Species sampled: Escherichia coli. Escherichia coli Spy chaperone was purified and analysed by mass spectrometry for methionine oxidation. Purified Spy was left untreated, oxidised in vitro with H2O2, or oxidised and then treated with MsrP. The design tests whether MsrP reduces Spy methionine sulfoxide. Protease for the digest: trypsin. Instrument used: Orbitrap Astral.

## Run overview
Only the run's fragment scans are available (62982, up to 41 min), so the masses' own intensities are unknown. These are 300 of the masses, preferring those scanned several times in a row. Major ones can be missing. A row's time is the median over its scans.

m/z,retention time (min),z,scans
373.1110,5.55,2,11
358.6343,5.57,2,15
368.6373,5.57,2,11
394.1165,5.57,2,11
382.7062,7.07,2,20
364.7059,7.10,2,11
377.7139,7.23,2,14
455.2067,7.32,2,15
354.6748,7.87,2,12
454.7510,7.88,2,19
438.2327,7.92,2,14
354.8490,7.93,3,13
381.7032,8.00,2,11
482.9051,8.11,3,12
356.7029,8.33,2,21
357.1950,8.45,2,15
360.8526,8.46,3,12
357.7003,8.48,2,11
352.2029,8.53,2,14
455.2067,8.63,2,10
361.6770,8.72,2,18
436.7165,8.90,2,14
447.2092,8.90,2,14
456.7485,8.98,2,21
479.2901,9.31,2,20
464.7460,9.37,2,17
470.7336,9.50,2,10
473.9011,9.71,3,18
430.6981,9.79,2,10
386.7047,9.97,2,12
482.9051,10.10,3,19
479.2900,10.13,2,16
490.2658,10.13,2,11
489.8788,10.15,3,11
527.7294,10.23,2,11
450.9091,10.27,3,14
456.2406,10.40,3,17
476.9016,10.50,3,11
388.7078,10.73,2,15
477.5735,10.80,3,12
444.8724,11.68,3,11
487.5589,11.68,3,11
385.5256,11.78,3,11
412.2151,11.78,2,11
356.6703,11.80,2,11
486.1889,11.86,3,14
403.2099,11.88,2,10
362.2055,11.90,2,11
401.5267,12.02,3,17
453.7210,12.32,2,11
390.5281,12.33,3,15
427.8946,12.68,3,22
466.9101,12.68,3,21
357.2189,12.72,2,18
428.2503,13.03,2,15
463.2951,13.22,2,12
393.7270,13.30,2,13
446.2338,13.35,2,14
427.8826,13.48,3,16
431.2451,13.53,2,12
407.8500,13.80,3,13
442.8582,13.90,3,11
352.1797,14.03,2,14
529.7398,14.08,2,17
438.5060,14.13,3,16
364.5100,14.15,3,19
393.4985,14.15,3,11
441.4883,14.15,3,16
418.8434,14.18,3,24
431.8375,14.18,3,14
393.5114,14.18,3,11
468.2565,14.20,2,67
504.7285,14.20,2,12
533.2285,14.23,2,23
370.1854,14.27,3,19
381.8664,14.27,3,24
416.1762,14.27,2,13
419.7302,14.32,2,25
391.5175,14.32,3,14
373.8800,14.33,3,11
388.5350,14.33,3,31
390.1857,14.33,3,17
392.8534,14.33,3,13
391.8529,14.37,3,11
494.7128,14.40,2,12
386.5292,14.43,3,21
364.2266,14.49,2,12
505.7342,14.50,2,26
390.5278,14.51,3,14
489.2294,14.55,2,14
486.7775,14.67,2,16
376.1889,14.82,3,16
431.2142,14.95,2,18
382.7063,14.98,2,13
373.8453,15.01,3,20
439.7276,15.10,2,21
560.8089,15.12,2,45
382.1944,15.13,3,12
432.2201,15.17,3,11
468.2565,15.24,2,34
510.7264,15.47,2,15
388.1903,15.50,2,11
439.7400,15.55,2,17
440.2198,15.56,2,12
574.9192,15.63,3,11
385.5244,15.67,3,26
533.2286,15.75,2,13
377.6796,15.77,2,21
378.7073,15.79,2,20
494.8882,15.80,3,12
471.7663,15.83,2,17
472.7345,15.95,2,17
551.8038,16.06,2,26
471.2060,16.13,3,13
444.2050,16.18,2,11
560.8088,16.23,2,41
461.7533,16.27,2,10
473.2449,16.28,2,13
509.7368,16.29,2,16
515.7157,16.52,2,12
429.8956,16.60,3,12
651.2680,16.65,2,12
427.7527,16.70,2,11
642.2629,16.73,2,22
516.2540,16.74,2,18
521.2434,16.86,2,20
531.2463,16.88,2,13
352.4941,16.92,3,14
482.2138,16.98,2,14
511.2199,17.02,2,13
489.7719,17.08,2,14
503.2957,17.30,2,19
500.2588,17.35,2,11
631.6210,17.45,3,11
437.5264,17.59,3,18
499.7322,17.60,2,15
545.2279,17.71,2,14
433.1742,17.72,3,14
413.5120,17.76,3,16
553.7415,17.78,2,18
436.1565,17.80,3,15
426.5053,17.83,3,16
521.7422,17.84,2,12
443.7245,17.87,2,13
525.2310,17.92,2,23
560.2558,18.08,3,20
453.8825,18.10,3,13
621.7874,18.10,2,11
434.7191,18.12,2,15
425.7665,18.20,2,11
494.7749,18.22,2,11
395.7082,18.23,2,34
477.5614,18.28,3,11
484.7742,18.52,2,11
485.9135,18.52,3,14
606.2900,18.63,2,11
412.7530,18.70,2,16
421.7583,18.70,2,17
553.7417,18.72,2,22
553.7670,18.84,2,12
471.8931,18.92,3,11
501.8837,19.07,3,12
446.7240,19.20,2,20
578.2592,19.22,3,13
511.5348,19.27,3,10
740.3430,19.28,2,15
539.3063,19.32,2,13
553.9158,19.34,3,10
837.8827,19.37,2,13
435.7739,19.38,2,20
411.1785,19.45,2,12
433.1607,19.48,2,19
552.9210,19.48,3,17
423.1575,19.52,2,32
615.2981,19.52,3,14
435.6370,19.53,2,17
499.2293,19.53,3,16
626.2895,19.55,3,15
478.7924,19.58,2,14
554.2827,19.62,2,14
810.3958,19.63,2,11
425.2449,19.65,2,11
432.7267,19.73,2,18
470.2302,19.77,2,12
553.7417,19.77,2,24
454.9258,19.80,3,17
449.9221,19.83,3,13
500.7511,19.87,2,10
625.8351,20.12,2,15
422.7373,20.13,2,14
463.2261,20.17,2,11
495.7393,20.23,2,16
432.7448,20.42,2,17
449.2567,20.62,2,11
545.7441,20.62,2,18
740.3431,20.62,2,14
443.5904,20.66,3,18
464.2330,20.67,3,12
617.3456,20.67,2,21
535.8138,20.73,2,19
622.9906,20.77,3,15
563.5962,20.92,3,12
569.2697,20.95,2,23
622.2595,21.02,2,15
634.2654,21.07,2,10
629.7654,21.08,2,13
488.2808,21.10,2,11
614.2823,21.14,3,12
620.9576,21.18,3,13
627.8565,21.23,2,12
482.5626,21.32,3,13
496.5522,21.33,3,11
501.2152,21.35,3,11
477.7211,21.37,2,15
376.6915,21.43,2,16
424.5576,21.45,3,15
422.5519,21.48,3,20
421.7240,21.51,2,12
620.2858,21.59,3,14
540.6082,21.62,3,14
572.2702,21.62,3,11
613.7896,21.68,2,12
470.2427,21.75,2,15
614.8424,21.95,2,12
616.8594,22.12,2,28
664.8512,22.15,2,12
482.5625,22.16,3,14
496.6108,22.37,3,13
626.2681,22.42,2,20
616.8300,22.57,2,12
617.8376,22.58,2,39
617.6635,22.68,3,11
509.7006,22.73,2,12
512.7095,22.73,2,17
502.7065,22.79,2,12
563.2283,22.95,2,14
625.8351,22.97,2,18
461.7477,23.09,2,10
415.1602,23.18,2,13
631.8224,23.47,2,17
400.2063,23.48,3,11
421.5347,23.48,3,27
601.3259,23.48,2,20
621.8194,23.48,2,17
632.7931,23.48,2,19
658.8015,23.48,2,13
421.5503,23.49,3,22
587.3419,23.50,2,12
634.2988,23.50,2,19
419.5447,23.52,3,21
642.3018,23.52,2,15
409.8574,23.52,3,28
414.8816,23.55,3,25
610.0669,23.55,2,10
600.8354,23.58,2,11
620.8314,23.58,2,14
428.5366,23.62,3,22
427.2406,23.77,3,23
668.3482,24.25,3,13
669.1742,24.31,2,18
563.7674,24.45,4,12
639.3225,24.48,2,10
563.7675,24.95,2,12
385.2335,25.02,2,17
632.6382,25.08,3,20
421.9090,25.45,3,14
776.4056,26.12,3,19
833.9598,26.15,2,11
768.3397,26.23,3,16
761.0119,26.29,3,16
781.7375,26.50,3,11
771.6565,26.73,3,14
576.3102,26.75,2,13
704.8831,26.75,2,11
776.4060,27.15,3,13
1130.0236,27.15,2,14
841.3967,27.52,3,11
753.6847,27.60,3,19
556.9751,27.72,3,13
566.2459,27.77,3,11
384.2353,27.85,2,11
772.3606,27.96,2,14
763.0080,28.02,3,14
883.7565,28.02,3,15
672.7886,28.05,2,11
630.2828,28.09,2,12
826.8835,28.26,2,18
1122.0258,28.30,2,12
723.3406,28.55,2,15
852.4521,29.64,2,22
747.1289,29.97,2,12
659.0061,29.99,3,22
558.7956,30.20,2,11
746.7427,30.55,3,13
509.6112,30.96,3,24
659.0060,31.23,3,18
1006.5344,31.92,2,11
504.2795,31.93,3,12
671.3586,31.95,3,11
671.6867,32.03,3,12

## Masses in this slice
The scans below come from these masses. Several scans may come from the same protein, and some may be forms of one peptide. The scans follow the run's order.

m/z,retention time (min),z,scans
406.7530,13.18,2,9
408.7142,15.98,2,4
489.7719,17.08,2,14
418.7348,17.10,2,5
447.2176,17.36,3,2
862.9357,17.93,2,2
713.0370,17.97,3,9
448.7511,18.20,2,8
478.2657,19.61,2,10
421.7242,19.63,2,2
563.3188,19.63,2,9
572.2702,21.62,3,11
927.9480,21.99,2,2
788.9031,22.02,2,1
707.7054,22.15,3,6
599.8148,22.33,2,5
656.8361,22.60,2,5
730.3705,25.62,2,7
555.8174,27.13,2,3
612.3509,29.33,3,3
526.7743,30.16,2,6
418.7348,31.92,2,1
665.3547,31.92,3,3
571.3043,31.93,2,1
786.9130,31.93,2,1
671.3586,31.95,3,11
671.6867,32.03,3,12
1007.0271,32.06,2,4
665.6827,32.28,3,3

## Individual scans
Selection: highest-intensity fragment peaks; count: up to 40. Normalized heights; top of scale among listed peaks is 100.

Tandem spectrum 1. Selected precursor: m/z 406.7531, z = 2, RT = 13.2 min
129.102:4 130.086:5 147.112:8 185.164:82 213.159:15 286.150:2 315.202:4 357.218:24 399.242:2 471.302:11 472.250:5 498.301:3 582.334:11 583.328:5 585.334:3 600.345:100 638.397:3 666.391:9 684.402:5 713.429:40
Peptide call: VIERPAK, very strong
Source protein: Small ribosomal subunit protein uS3 (rpsC, P0A7V5)
What each peak is:
y1 147.112
y3 315.202
y4 471.302
y5 600.345
y6 713.429
y6^2+ 357.218
b2 213.159
b4 498.301
b6 666.391
y1-18 129.102
y1-17 130.086
y5-18 582.334
a2 185.164
a6 638.397
int. ER 286.150

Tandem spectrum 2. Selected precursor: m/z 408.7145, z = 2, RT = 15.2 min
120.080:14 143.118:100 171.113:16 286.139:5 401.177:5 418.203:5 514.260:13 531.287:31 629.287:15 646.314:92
Peptide call: GLDLREN, very strong
Source protein: Protein-methionine-sulfoxide reductase catalytic subunit MsrP (msrP, P76342)
What each peak is:
y3 418.203
y4 531.287
y5 646.314
b2 171.113
b3 286.139
y3-17 401.177
y4-17 514.260
y5-17 629.287
a2 143.118

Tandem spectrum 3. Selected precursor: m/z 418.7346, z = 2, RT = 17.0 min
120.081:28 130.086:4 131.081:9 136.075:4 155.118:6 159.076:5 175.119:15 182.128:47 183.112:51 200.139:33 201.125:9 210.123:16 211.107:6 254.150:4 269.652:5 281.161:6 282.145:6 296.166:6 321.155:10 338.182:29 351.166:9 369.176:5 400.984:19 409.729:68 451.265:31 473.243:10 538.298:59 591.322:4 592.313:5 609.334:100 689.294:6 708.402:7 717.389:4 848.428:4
Peptide call: QVASLYR, very strong
Source protein: Protein-methionine-sulfoxide reductase catalytic subunit MsrP (msrP, P76342)
What each peak is:
y1 175.119
y2 338.182
y3 451.265
y4 538.298
y4^2+ 269.652
y5 609.334
y6 708.402
y2-17 321.155
y5-18 591.322
y5-17 592.313
y5-18^2+ 296.166
b2-18 210.123
b2-17 211.107
b3-18 281.161
b3-17 282.145
b4-17 369.176
a2 200.139
p-18^2+ 409.729
int. AS-28 131.081
int. AS 159.076
Y immonium 136.075

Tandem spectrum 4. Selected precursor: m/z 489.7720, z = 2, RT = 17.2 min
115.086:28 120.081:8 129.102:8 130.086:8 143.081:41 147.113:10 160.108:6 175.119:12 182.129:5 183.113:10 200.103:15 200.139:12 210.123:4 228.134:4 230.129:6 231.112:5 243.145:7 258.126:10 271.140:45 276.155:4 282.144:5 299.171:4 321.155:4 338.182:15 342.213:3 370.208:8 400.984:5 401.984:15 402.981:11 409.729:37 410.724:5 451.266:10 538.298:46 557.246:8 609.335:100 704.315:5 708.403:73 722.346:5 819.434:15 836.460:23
Relative to scan 3, the neutral mass is about 142.07 Da heavier. Shared peaks include scan 3's y1, y2, y3, y4, y5 and y6.
Peptide call: AAQVASLYR, very strong
Source protein: Protein-methionine-sulfoxide reductase catalytic subunit MsrP (msrP, P76342)
What each peak is:
y1 175.119
y2 338.182
y3 451.266
y4 538.298
y5 609.335
y6 708.403
y7 836.460
b2 143.081
b3 271.140
b4 370.208
y2-17 321.155
y7-17 819.434
y7-18^2+ 409.729
a2 115.086
a3 243.145
a4 342.213
int. AQ 200.103
int. QV-28 200.139
int. QV 228.134
int. AQV 299.171

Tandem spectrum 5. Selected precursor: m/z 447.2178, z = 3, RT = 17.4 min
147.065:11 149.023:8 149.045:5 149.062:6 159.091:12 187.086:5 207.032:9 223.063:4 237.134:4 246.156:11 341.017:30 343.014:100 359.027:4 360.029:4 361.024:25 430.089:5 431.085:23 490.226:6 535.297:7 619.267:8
Peptide call: VHNLAWEEDAR, very strong
Source protein: Putative acyl-CoA dehydrogenase AidB (aidB, P33224)
What each peak is:
y2 246.156
y4 490.226
y5 619.267
b2 237.134
b5 535.297
W immonium 159.091

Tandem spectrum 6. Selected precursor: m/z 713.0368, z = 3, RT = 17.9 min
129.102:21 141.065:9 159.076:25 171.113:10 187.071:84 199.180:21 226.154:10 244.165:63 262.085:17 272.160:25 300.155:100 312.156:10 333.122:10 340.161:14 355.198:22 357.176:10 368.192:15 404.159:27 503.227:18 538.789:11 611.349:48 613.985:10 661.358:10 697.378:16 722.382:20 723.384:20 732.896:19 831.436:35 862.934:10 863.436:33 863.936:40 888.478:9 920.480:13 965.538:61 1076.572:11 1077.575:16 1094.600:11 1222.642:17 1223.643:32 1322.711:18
Peptide call: GEILGGM[+15.9949]AAVEQPEKPAAQPK, strong
Source protein: Small ribosomal subunit protein uS3 (rpsC, P0A7V5)
What each peak is:
y2 244.165
y6 611.349
y9 965.538
y11 1222.642
y12^2+ 661.358
y17^2+ 862.934
b2 187.071
b3 300.155
y1-18 129.102
y2-18 226.154
y3-17 355.198
y10-17 1076.572
y10-17^2+ 538.789
y14-18^2+ 723.384
a2 159.076
a3 272.160
int. LG 171.113
int. GGM[+15.9949] 262.085
int. GGM[+15.9949]A 333.122
int. VEQ 357.176
int. PAAQ 368.192

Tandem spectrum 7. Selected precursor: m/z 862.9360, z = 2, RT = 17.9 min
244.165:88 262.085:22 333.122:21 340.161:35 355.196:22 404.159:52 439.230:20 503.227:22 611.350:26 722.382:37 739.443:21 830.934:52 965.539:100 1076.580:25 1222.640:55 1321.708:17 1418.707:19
Against scan 6, this peptide measures about 412.23 Da lighter. Recurring here: that scan's y2, y6, y9 and y11.
Peptide call: GGM[+15.9949]AAVEQPEKPAAQPK, very strong
Source protein: Small ribosomal subunit protein uS3 (rpsC, P0A7V5)
What each peak is:
y2 244.165
y6 611.350
y7 739.443
y9 965.539
y11 1222.640
y12 1321.708
b3 262.085
b4 333.122
b5 404.159
b6 503.227
y3-17 355.196
y10-17 1076.580
b5-64 340.161
b6-64 439.230
p-64^2+ 830.934

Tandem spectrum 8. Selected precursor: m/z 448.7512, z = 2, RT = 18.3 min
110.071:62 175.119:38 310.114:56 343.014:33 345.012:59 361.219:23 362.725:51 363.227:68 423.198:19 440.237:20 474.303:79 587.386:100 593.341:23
Peptide call: DGHLISVR, very strong
Source protein: Ribosomal large subunit pseudouridine synthase B (rluB, Q8X4Q8)
What each peak is:
y1 175.119
y3 361.219
y4 474.303
y5 587.386
y6^2+ 362.725
b3 310.114
b4 423.198
p-17^2+ 440.237
H immonium 110.071

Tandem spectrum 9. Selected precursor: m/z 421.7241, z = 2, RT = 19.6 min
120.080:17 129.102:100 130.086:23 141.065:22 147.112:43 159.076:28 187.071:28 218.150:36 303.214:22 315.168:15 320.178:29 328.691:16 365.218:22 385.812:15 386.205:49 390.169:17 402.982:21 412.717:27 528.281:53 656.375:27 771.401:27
Peptide call: ADKYFAK, very strong
Source protein: Small ribosomal subunit protein uS14 (rpsN, P0AG61)
What each peak is:
y1 147.112
y2 218.150
y3 365.218
y4 528.281
y5 656.375
y5^2+ 328.691
y6 771.401
y6^2+ 386.205
b2 187.071
b3 315.168
y1-18 129.102
y1-17 130.086
y5-17^2+ 320.178
a2 159.076
p-18^2+ 412.717
F immonium 120.080

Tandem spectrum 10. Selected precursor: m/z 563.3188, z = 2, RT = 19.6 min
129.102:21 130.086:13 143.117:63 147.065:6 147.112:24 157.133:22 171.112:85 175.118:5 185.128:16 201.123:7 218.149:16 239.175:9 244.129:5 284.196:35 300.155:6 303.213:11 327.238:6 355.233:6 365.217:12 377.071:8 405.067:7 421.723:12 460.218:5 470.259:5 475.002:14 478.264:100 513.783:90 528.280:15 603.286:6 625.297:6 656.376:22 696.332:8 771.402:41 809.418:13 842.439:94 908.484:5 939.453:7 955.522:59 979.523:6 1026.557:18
Relative to scan 9, this peptide measures about 283.19 Da heavier. The peaks in common include scan 9's y1, y2, y3, y4, y5 and y6. Shifted by that mass: scan 9's b2 to 470.259 (b5 here).
Peptide call: VALADKYFAK, very strong
Source protein: Small ribosomal subunit protein uS14 (rpsN, P0AG61)
What each peak is:
y1 147.112
y2 218.149
y3 365.217
y4 528.280
y5 656.376
y6 771.402
y7 842.439
y7^2+ 421.723
y8 955.522
y8^2+ 478.264
y9 1026.557
y9^2+ 513.783
b2 171.112
b3 284.196
b4 355.233
b5 470.259
b8 908.484
b9 979.523
y1-18 129.102
y1-17 130.086
y2-17 201.123
a2 143.117
a4 327.238
int. AL-28 157.133
int. AL 185.128
int. DK 244.129
int. LAD 300.155

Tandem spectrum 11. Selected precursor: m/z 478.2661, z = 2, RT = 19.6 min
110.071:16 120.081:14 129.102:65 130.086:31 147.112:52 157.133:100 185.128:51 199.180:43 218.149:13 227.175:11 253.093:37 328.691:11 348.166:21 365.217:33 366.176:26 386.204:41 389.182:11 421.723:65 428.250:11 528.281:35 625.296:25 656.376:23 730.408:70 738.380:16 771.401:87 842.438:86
Against scan 9, the neutral mass is about 113.08 Da heavier. Recurring here: scan 9's y1, y2, y3, y4, y5, y5^2+, y6 and y6^2+. Moved by the same mass: that scan's b3 to 428.250 (b4 here).
Peptide call: LADKYFAK, very strong
Source protein: Small ribosomal subunit protein uS14 (rpsN, P0AG61)
What each peak is:
y1 147.112
y2 218.149
y3 365.217
y4 528.281
y5 656.376
y5^2+ 328.691
y6 771.401
y6^2+ 386.204
y7 842.438
y7^2+ 421.723
b2 185.128
b4 428.250
b6 738.380
y1-18 129.102
y1-17 130.086
a2 157.133
F immonium 120.081

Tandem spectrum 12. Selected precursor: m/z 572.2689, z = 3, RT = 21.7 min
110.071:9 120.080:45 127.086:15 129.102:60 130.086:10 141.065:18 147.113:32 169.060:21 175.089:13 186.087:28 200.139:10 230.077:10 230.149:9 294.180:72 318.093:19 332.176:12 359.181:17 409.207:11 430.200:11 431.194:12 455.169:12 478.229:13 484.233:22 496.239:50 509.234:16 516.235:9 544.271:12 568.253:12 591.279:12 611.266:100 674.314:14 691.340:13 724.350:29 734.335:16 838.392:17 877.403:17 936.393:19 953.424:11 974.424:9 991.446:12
Peptide call: ANTKEFADNLDSDFK, very strong
Source protein: Small ribosomal subunit protein uS3 (rpsC, P0A7V5)
What each peak is:
y1 147.113
y2 294.180
y3 409.207
y4 496.239
y5 611.266
y6 724.350
y7 838.392
y8 953.424
b2 186.087
b5 544.271
b6 691.340
b8 877.403
b9 991.446
y1-18 129.102
y1-17 130.086
y4-18 478.229
y8-17 936.393
b2-17 169.060
b6-17 674.314
b8-18^2+ 430.200
b9-17 974.424
int. DN 230.077
int. TK 230.149
int. DSD 318.093
F immonium 120.080

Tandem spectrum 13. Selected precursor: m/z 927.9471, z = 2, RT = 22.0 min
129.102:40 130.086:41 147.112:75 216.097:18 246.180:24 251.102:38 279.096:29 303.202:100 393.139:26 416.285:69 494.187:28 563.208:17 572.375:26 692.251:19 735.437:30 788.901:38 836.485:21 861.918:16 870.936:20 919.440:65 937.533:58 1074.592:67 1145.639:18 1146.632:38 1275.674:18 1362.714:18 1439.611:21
Peptide call: DYNTSEAHTTYGVIGVK, very strong
Source protein: Small ribosomal subunit protein uS3 (rpsC, P0A7V5)
What each peak is:
y1 147.112
y2 246.180
y3 303.202
y4 416.285
y6 572.375
y7 735.437
y8 836.485
y9 937.533
y10 1074.592
y11 1145.639
y15^2+ 788.901
b2 279.096
b3 393.139
b4 494.187
b13 1439.611
y1-18 129.102
y1-17 130.086
y16-17^2+ 861.918
b5-18 563.208
b6-18 692.251
a2 251.102
int. NT 216.097

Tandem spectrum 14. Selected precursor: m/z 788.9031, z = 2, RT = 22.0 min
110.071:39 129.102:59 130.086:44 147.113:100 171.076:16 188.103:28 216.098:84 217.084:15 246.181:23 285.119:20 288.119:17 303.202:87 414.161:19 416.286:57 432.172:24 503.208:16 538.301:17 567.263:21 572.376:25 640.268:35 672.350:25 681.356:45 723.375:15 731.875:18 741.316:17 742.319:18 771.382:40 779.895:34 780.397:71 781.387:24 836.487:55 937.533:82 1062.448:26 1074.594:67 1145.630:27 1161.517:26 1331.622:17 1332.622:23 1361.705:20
Compared with scan 13, this peptide measures about 278.09 Da lighter. Shared peaks include that scan's y2, y3, y4, y6, y8, y9, y10 and y11. Moved by the same mass: scan 13's b4 to 216.098 (b2 here), b13 to 1161.517 (b11 here).
Peptide call: NTSEAHTTYGVIGVK, very strong
Source protein: Small ribosomal subunit protein uS3 (rpsC, P0A7V5)
What each peak is:
y1 147.113
y2 246.181
y3 303.202
y4 416.286
y6 572.376
y8 836.487
y9 937.533
y10 1074.594
y11 1145.630
y13 1361.705
y13^2+ 681.356
y14^2+ 731.875
b2 216.098
b4 432.172
b5 503.208
b6 640.268
b7 741.316
b10 1062.448
b11 1161.517
b13 1331.622
y1-18 129.102
y1-17 130.086
y13-18^2+ 672.350
b3-18 285.119
b4-18 414.161
a2 188.103
p-18^2+ 779.895
int. SE 217.084
int. SEA 288.119
H immonium 110.071
b13 isotope 1332.622

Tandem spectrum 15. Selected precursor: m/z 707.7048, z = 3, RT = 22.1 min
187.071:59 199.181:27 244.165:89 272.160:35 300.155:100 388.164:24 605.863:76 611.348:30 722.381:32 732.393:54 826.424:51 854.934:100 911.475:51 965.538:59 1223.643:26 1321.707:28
Relative to scan 6, this peptide measures about 16.00 Da lighter. Shared peaks include that scan's b2, b3, y2, y6 and y9. Shifted by that mass, divided by the ion's charge: scan 6's y17^2+ to 854.934.
Peptide call: GEILGGMAAVEQPEKPAAQPK, strong
Source protein: Small ribosomal subunit protein uS3 (rpsC, P0A7V5)
What each peak is:
y2 244.165
y6 611.348
y9 965.538
y12 1321.707
y14^2+ 732.393
y16^2+ 826.424
y17^2+ 854.934
y18^2+ 911.475
b2 187.071
b3 300.155
a3 272.160

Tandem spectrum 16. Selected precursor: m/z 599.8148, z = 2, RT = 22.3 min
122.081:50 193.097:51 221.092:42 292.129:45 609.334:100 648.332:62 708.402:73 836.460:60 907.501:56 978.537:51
Against scan 4, this peptide measures about 220.09 Da heavier. Shared peaks include that scan's y5, y6 and y7.
Peptide call: GYAAQVASLYR, very strong
Source protein: Protein-methionine-sulfoxide reductase catalytic subunit MsrP (msrP, P76342)
What each peak is:
y5 609.334
y6 708.402
y7 836.460
y8 907.501
y9 978.537
b2 221.092
b3 292.129
a2 193.097

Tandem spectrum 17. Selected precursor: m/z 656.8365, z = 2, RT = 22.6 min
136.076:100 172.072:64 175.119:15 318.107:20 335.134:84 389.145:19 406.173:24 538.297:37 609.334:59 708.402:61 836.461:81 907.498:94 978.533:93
Compared with scan 16, this peptide measures about 114.04 Da heavier. Shared peaks include that scan's y5, y6, y7, y8 and y9. Shifted by that mass: that scan's b2 to 335.134 (b3 here), b3 to 406.173 (b4 here).
Peptide call: NGYAAQVASLYR, very strong
Source protein: Protein-methionine-sulfoxide reductase catalytic subunit MsrP (msrP, P76342)
What each peak is:
y1 175.119
y4 538.297
y5 609.334
y6 708.402
y7 836.461
y8 907.498
y9 978.533
b2 172.072
b3 335.134
b4 406.173
b3-17 318.107
b4-17 389.145
Y immonium 136.076

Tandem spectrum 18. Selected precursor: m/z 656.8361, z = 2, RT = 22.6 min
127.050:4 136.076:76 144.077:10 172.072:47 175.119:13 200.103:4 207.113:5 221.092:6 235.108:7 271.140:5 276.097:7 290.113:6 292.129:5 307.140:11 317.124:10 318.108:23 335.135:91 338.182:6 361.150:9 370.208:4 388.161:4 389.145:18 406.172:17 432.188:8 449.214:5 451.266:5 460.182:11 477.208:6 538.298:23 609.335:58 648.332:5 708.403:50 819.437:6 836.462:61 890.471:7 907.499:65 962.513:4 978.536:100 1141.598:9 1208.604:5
The same precursor as scan 17 and at about the same time. The peaks in common include that scan's b4, y1, y4, y5, y6, y7, y8 and y9.
Peptide call: NGYAAQVASLYR, very strong
Source protein: Protein-methionine-sulfoxide reductase catalytic subunit MsrP (msrP, P76342)
What each peak is:
y1 175.119
y2 338.182
y3 451.266
y4 538.298
y5 609.335
y6 708.403
y7 836.462
y8 907.499
y9 978.536
y10 1141.598
b2 172.072
b3 335.135
b4 406.172
b5 477.208
y7-17 819.437
y8-17 890.471
b3-18 317.124
b3-17 318.108
b4-18 388.161
b4-17 389.145
b5-17 460.182
a2 144.077
a3 307.140
a5 449.214
int. AQ 200.103
int. YA-28 207.113
int. GY 221.092
int. YA 235.108
int. AAQ 271.140
int. GYA 292.129
int. AAQV 370.208
Y immonium 136.076

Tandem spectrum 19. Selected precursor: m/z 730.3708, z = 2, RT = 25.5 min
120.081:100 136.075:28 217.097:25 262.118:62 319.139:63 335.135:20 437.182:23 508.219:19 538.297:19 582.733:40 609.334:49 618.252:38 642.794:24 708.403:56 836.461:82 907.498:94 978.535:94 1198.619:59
Against scan 17, the neutral mass is about 147.07 Da heavier. Recurring here: scan 17's y4, y5, y6, y7, y8 and y9. Shifted by that mass: that scan's b2 to 319.139 (b3 here).
Peptide call: FNGYAAQVASLYR, very strong
Source protein: Protein-methionine-sulfoxide reductase catalytic subunit MsrP (msrP, P76342)
What each peak is:
y4 538.297
y5 609.334
y6 708.403
y7 836.461
y8 907.498
y9 978.535
y11 1198.619
b2 262.118
b3 319.139
int. NGY 335.135
F immonium 120.081
Y immonium 136.075

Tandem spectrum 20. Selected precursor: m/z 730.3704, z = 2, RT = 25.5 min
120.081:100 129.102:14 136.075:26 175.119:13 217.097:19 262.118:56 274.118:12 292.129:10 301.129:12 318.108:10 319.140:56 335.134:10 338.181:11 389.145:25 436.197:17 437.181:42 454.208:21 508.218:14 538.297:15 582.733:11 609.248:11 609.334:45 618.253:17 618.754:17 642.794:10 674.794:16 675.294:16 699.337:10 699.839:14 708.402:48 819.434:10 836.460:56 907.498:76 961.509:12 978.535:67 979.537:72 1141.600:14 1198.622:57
Same precursor as scan 19 and at about the same time. Shared peaks include scan 19's b3, y4, y5, y6, y7, y8, y9 and y11.
Peptide call: FNGYAAQVASLYR, very strong
Source protein: Protein-methionine-sulfoxide reductase catalytic subunit MsrP (msrP, P76342)
What each peak is:
y1 175.119
y2 338.181
y4 538.297
y5 609.334
y6 708.402
y7 836.460
y8 907.498
y9 978.535
y10 1141.600
y11 1198.622
b2 262.118
b3 319.140
y7-17 819.434
y9-17 961.509
b3-18 301.129
int. GYA 292.129
int. NGY 335.134
F immonium 120.081
Y immonium 136.075
y9 isotope 979.537

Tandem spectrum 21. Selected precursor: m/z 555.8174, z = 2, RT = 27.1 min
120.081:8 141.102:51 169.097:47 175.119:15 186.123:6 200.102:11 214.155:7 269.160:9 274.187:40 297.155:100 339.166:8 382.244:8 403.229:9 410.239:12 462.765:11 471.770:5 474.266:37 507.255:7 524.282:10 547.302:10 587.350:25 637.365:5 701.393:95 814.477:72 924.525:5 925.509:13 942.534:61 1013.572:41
Peptide call: PAQINIAEVR, very strong
Source protein: Small ribosomal subunit protein uS3 (rpsC, P0A7V5)
What each peak is:
y1 175.119
y2 274.187
y3 403.229
y4 474.266
y5 587.350
y6 701.393
y7 814.477
y8 942.534
y8^2+ 471.770
y9 1013.572
b2 169.097
b3 297.155
b4 410.239
b5 524.282
b6 637.365
y8-18 924.525
y8-17 925.509
y8-18^2+ 462.765
b5-17 507.255
a2 141.102
a3 269.160
a4 382.244
p-17^2+ 547.302
int. AQ 200.102

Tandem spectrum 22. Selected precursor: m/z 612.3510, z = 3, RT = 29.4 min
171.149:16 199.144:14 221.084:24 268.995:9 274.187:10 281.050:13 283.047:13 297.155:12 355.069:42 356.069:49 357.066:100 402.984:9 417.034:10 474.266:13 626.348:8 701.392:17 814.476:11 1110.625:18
Relative to scan 21, this peptide measures about 724.41 Da heavier. The peaks in common include that scan's y2, y4, y6 and y7.
Peptide call: VVADIAGVPAQINIAEVR, strong
Source protein: Small ribosomal subunit protein uS3 (rpsC, P0A7V5)
What each peak is:
y2 274.187
y4 474.266
y6 701.392
y7 814.476
y10 1110.625
b2 199.144
b7 626.348
a2 171.149
int. PAQ 297.155

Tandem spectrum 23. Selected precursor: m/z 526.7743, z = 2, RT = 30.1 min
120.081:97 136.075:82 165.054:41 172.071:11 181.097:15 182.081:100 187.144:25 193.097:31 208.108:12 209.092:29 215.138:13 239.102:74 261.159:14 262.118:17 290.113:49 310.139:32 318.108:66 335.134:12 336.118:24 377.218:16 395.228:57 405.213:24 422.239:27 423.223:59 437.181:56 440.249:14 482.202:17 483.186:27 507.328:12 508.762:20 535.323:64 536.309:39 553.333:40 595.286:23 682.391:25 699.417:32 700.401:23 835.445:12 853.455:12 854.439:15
Peptide call: QPTLLFNGY, very strong
Source protein: Protein-methionine-sulfoxide reductase catalytic subunit MsrP (msrP, P76342)
What each peak is:
y1 182.081
y2 239.102
b4 440.249
b5 553.333
b6 700.401
y3-18 335.134
y3-17 336.118
y4-18 482.202
y4-17 483.186
b2-18 208.108
b2-17 209.092
b3-17 310.139
b4-18 422.239
b4-17 423.223
b5-18 535.323
b5-17 536.309
b6-18 682.391
b8-18 853.455
b8-17 854.439
int. NG 172.071
int. TL-28 187.144
int. TL 215.138
int. LF 261.159
int. FN 262.118
F immonium 120.081
Y immonium 136.075

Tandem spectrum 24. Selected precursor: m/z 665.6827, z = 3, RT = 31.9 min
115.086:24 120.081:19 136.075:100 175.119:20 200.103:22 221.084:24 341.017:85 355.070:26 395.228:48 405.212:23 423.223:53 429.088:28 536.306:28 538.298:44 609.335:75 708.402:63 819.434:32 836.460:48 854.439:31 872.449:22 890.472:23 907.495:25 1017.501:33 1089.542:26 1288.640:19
Against scan 19, the neutral mass is about 535.30 Da heavier. Shared peaks include that scan's y4, y5, y6, y7 and y8. Moved by the same mass: scan 19's b3 to 854.439 (b8 here).
Peptide call: [-17.0265]-QPTLLFNGYAAQVASLYR, very strong
Source protein: Protein-methionine-sulfoxide reductase catalytic subunit MsrP (msrP, P76342)
What each peak is:
y1 175.119
y4 538.298
y5 609.335
y6 708.402
y7 836.460
y8 907.495
b4 423.223
b5 536.306
b8 854.439
b9 1017.501
y7-17 819.434
y8-17 890.472
b4-18 405.212
a4 395.228
int. AQ 200.103
F immonium 120.081
Y immonium 136.075

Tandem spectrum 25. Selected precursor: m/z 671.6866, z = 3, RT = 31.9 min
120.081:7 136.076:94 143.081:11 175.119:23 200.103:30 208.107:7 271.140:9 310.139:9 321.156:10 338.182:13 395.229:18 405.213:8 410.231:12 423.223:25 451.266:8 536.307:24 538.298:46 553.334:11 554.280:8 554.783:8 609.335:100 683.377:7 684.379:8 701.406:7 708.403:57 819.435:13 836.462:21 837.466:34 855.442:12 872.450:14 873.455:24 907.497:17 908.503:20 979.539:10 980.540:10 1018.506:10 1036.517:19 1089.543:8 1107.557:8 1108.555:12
Against scan 24, this peptide measures about 18.01 Da heavier. The peaks in common include that scan's y1, y4, y5, y6, y7 and y8. Shifted by that mass: scan 24's b8 to 872.450.
Peptide call: QPTLLFN[+0.9840]GYAAQVASLYR, strong
Source protein: Protein-methionine-sulfoxide reductase catalytic subunit MsrP (msrP, P76342)
What each peak is:
y1 175.119
y2 338.182
y3 451.266
y4 538.298
y5 609.335
y6 708.403
y7 836.462
y8 907.497
b5 553.334
b8 872.450
y2-17 321.156
y7-17 819.435
b2-18 208.107
b3-17 310.139
b4-17 423.223
b5-17 536.307
b6-17 683.377
int. AA 143.081
int. AQ 200.103
int. AAQ 271.140
F immonium 120.081
Y immonium 136.076

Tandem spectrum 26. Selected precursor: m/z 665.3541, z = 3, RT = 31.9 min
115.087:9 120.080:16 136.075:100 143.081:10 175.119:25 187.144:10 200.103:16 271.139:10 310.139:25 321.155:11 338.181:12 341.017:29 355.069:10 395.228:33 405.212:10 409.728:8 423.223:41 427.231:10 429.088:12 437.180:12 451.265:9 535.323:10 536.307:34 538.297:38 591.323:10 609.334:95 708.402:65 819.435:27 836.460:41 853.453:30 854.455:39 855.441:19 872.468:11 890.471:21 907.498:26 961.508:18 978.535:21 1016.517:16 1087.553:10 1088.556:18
Peptide call: no peptide assigned

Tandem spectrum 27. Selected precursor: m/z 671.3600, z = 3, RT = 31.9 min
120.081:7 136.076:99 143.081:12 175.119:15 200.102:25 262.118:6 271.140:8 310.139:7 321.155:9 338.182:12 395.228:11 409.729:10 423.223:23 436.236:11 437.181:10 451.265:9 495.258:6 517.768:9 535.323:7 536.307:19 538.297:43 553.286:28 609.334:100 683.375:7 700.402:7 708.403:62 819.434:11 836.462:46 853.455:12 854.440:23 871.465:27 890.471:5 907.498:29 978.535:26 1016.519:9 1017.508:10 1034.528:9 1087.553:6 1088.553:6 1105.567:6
Compared with scan 25, the neutral mass is about 0.98 Da lighter. Shared peaks include scan 25's y1, y2, y3, y4, y5, y6, y7 and y8. Shifted by that mass: scan 25's b8 to 871.465.
Peptide call: QPTLLFNGYAAQVASLYR, very strong
Source protein: Protein-methionine-sulfoxide reductase catalytic subunit MsrP (msrP, P76342)
What each peak is:
y1 175.119
y2 338.182
y3 451.265
y4 538.297
y5 609.334
y6 708.403
y7 836.462
y8 907.498
y9 978.535
b6 700.402
b8 871.465
b9 1034.528
b10 1105.567
y2-17 321.155
y7-17 819.434
y7-18^2+ 409.729
y8-17 890.471
b3-17 310.139
b4-17 423.223
b5-18 535.323
b5-17 536.307
b6-17 683.375
b8-18 853.455
b8-17 854.440
b9-18 1016.519
b9-17 1017.508
b10-18 1087.553
int. AA 143.081
int. AQ 200.102
int. FN 262.118
int. AAQ 271.140
F immonium 120.081
Y immonium 136.076
b10-18 isotope 1088.553

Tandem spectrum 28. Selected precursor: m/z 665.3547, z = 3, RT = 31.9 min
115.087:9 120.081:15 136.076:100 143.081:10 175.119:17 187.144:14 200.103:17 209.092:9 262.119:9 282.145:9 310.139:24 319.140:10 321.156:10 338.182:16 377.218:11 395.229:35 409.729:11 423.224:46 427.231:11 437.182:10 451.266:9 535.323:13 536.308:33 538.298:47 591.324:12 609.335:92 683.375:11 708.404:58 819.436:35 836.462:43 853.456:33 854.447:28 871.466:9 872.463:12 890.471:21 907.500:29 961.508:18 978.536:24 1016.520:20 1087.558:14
Peptide call: unidentified

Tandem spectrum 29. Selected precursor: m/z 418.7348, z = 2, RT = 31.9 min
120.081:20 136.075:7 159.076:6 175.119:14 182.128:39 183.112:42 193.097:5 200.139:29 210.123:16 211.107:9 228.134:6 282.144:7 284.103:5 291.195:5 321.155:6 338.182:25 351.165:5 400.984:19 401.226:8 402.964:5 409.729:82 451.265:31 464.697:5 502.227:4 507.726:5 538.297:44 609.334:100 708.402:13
The same precursor as scan 3, but 15 min later. The peaks in common include scan 3's y1, y2, y3, y4, y5 and y6.
Peptide call: QVASLYR, very strong
Source protein: Protein-methionine-sulfoxide reductase catalytic subunit MsrP (msrP, P76342)
What each peak is:
y1 175.119
y2 338.182
y3 451.265
y4 538.297
y5 609.334
y6 708.402
b2 228.134
y2-17 321.155
b2-18 210.123
b2-17 211.107
b3-17 282.144
a2 200.139
p-18^2+ 409.729
int. AS 159.076
Y immonium 136.075

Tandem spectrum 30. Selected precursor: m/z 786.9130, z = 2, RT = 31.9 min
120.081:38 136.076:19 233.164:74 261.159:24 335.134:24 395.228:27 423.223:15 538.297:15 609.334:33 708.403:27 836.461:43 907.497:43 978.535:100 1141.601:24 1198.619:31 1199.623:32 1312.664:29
Relative to scan 19, this peptide measures about 113.08 Da heavier. Recurring here: scan 19's y4, y5, y6, y7, y8, y9 and y11.
Peptide call: LFNGYAAQVASLYR, very strong
Source protein: Protein-methionine-sulfoxide reductase catalytic subunit MsrP (msrP, P76342)
What each peak is:
y4 538.297
y5 609.334
y6 708.403
y7 836.461
y8 907.497
y9 978.535
y10 1141.601
y11 1198.619
y12 1312.664
b2 261.159
a2 233.164
int. NGY 335.134
F immonium 120.081
Y immonium 136.076
y11 isotope 1199.623

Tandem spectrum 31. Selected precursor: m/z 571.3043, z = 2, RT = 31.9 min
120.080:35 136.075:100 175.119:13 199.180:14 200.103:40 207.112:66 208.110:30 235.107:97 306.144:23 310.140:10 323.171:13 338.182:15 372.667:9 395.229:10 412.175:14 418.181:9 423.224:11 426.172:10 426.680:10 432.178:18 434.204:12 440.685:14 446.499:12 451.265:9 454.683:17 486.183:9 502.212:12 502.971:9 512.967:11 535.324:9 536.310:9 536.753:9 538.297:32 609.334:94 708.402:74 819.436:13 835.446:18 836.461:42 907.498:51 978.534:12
Against scan 16, this peptide measures about 57.02 Da lighter. Shared peaks include scan 16's y5, y6, y7, y8 and y9. Moved by the same mass: scan 16's b3 to 235.107 (b2 here).
Peptide call: YAAQVASLYR, very strong
Source protein: Protein-methionine-sulfoxide reductase catalytic subunit MsrP (msrP, P76342)
What each peak is:
y1 175.119
y2 338.182
y3 451.265
y4 538.297
y5 609.334
y6 708.402
y7 836.461
y8 907.498
y9 978.534
b2 235.107
b3 306.144
b4 434.204
y7-17 819.436
a2 207.112
int. AQ 200.103
Y immonium 136.075

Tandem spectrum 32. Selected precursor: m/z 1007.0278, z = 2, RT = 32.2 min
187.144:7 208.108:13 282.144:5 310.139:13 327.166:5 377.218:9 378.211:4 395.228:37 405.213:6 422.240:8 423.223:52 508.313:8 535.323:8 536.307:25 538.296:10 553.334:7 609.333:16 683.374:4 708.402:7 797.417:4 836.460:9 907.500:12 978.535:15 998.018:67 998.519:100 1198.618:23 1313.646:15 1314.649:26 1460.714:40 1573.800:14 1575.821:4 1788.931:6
Same neutral mass as scan 25, in a different charge state and at about the same time. Shared peaks include scan 25's b5, y4, y5, y6, y7 and y8.
Peptide call: QPTLLFN[+0.9840]GYAAQVASLYR, very strong
Source protein: Protein-methionine-sulfoxide reductase catalytic subunit MsrP (msrP, P76342)
What each peak is:
y4 538.296
y5 609.333
y6 708.402
y7 836.460
y8 907.500
y9 978.535
y11 1198.618
y12 1313.646
y13 1460.714
y14 1573.800
b3 327.166
b5 553.334
b2-18 208.108
b3-17 310.139
b4-18 422.240
b4-17 423.223
b5-18 535.323
b5-17 536.307
b6-17 683.374
b7-18 797.417
p-18^2+ 998.018
p-17^2+ 998.519

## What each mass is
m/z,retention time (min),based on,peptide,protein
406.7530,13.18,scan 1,VIERPAK,rpsC
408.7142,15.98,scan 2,GLDLREN,msrP
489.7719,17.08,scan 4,AAQVASLYR,msrP
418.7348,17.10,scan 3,QVASLYR,msrP
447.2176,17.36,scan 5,VHNLAWEEDAR,aidB
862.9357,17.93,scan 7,GGM[+15.9949]AAVEQPEKPAAQPK,rpsC
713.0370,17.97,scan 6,GEILGGM[+15.9949]AAVEQPEKPAAQPK,rpsC
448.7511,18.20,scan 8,DGHLISVR,rluB
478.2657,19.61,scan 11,LADKYFAK,rpsN
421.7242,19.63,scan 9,ADKYFAK,rpsN
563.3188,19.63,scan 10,VALADKYFAK,rpsN
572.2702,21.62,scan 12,ANTKEFADNLDSDFK,rpsC
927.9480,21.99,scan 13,DYNTSEAHTTYGVIGVK,rpsC
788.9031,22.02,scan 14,NTSEAHTTYGVIGVK,rpsC
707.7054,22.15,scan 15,GEILGGMAAVEQPEKPAAQPK,rpsC
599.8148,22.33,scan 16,GYAAQVASLYR,msrP
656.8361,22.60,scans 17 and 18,NGYAAQVASLYR,msrP
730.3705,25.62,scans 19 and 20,FNGYAAQVASLYR,msrP
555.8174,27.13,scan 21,PAQINIAEVR,rpsC
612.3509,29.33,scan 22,VVADIAGVPAQINIAEVR,rpsC
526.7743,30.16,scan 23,QPTLLFNGY,msrP
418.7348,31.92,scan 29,QVASLYR,msrP
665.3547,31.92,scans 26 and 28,unknown,-
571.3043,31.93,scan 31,YAAQVASLYR,msrP
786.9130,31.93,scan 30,LFNGYAAQVASLYR,msrP
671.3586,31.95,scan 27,QPTLLFNGYAAQVASLYR,msrP
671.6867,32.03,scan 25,QPTLLFN[+0.9840]GYAAQVASLYR,msrP
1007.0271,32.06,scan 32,QPTLLFN[+0.9840]GYAAQVASLYR,msrP
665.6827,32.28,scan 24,[-17.0265]-QPTLLFNGYAAQVASLYR,msrP

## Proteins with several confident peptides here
- Scans 1, 6, 7, 12, 13, 14, 15, 21 and 22: 8 peptides of Small ribosomal subunit protein uS3 (rpsC, P0A7V5). These scans cover residues 24-38, 56-62, 90-107, 183-199 and 205-225 of its 233 residues.
- Scans 2, 3, 4, 16, 17, 18, 19, 20, 23, 24, 25, 27, 29, 30, 31 and 32: 10 peptides of Protein-methionine-sulfoxide reductase catalytic subunit MsrP (msrP, P76342). These scans cover residues 309-333 of its 334 residues.
- Scans 9, 10 and 11: 3 peptides of Small ribosomal subunit protein uS14 (rpsN, P0AG61). These scans cover residues 14-23 of its 101 residues.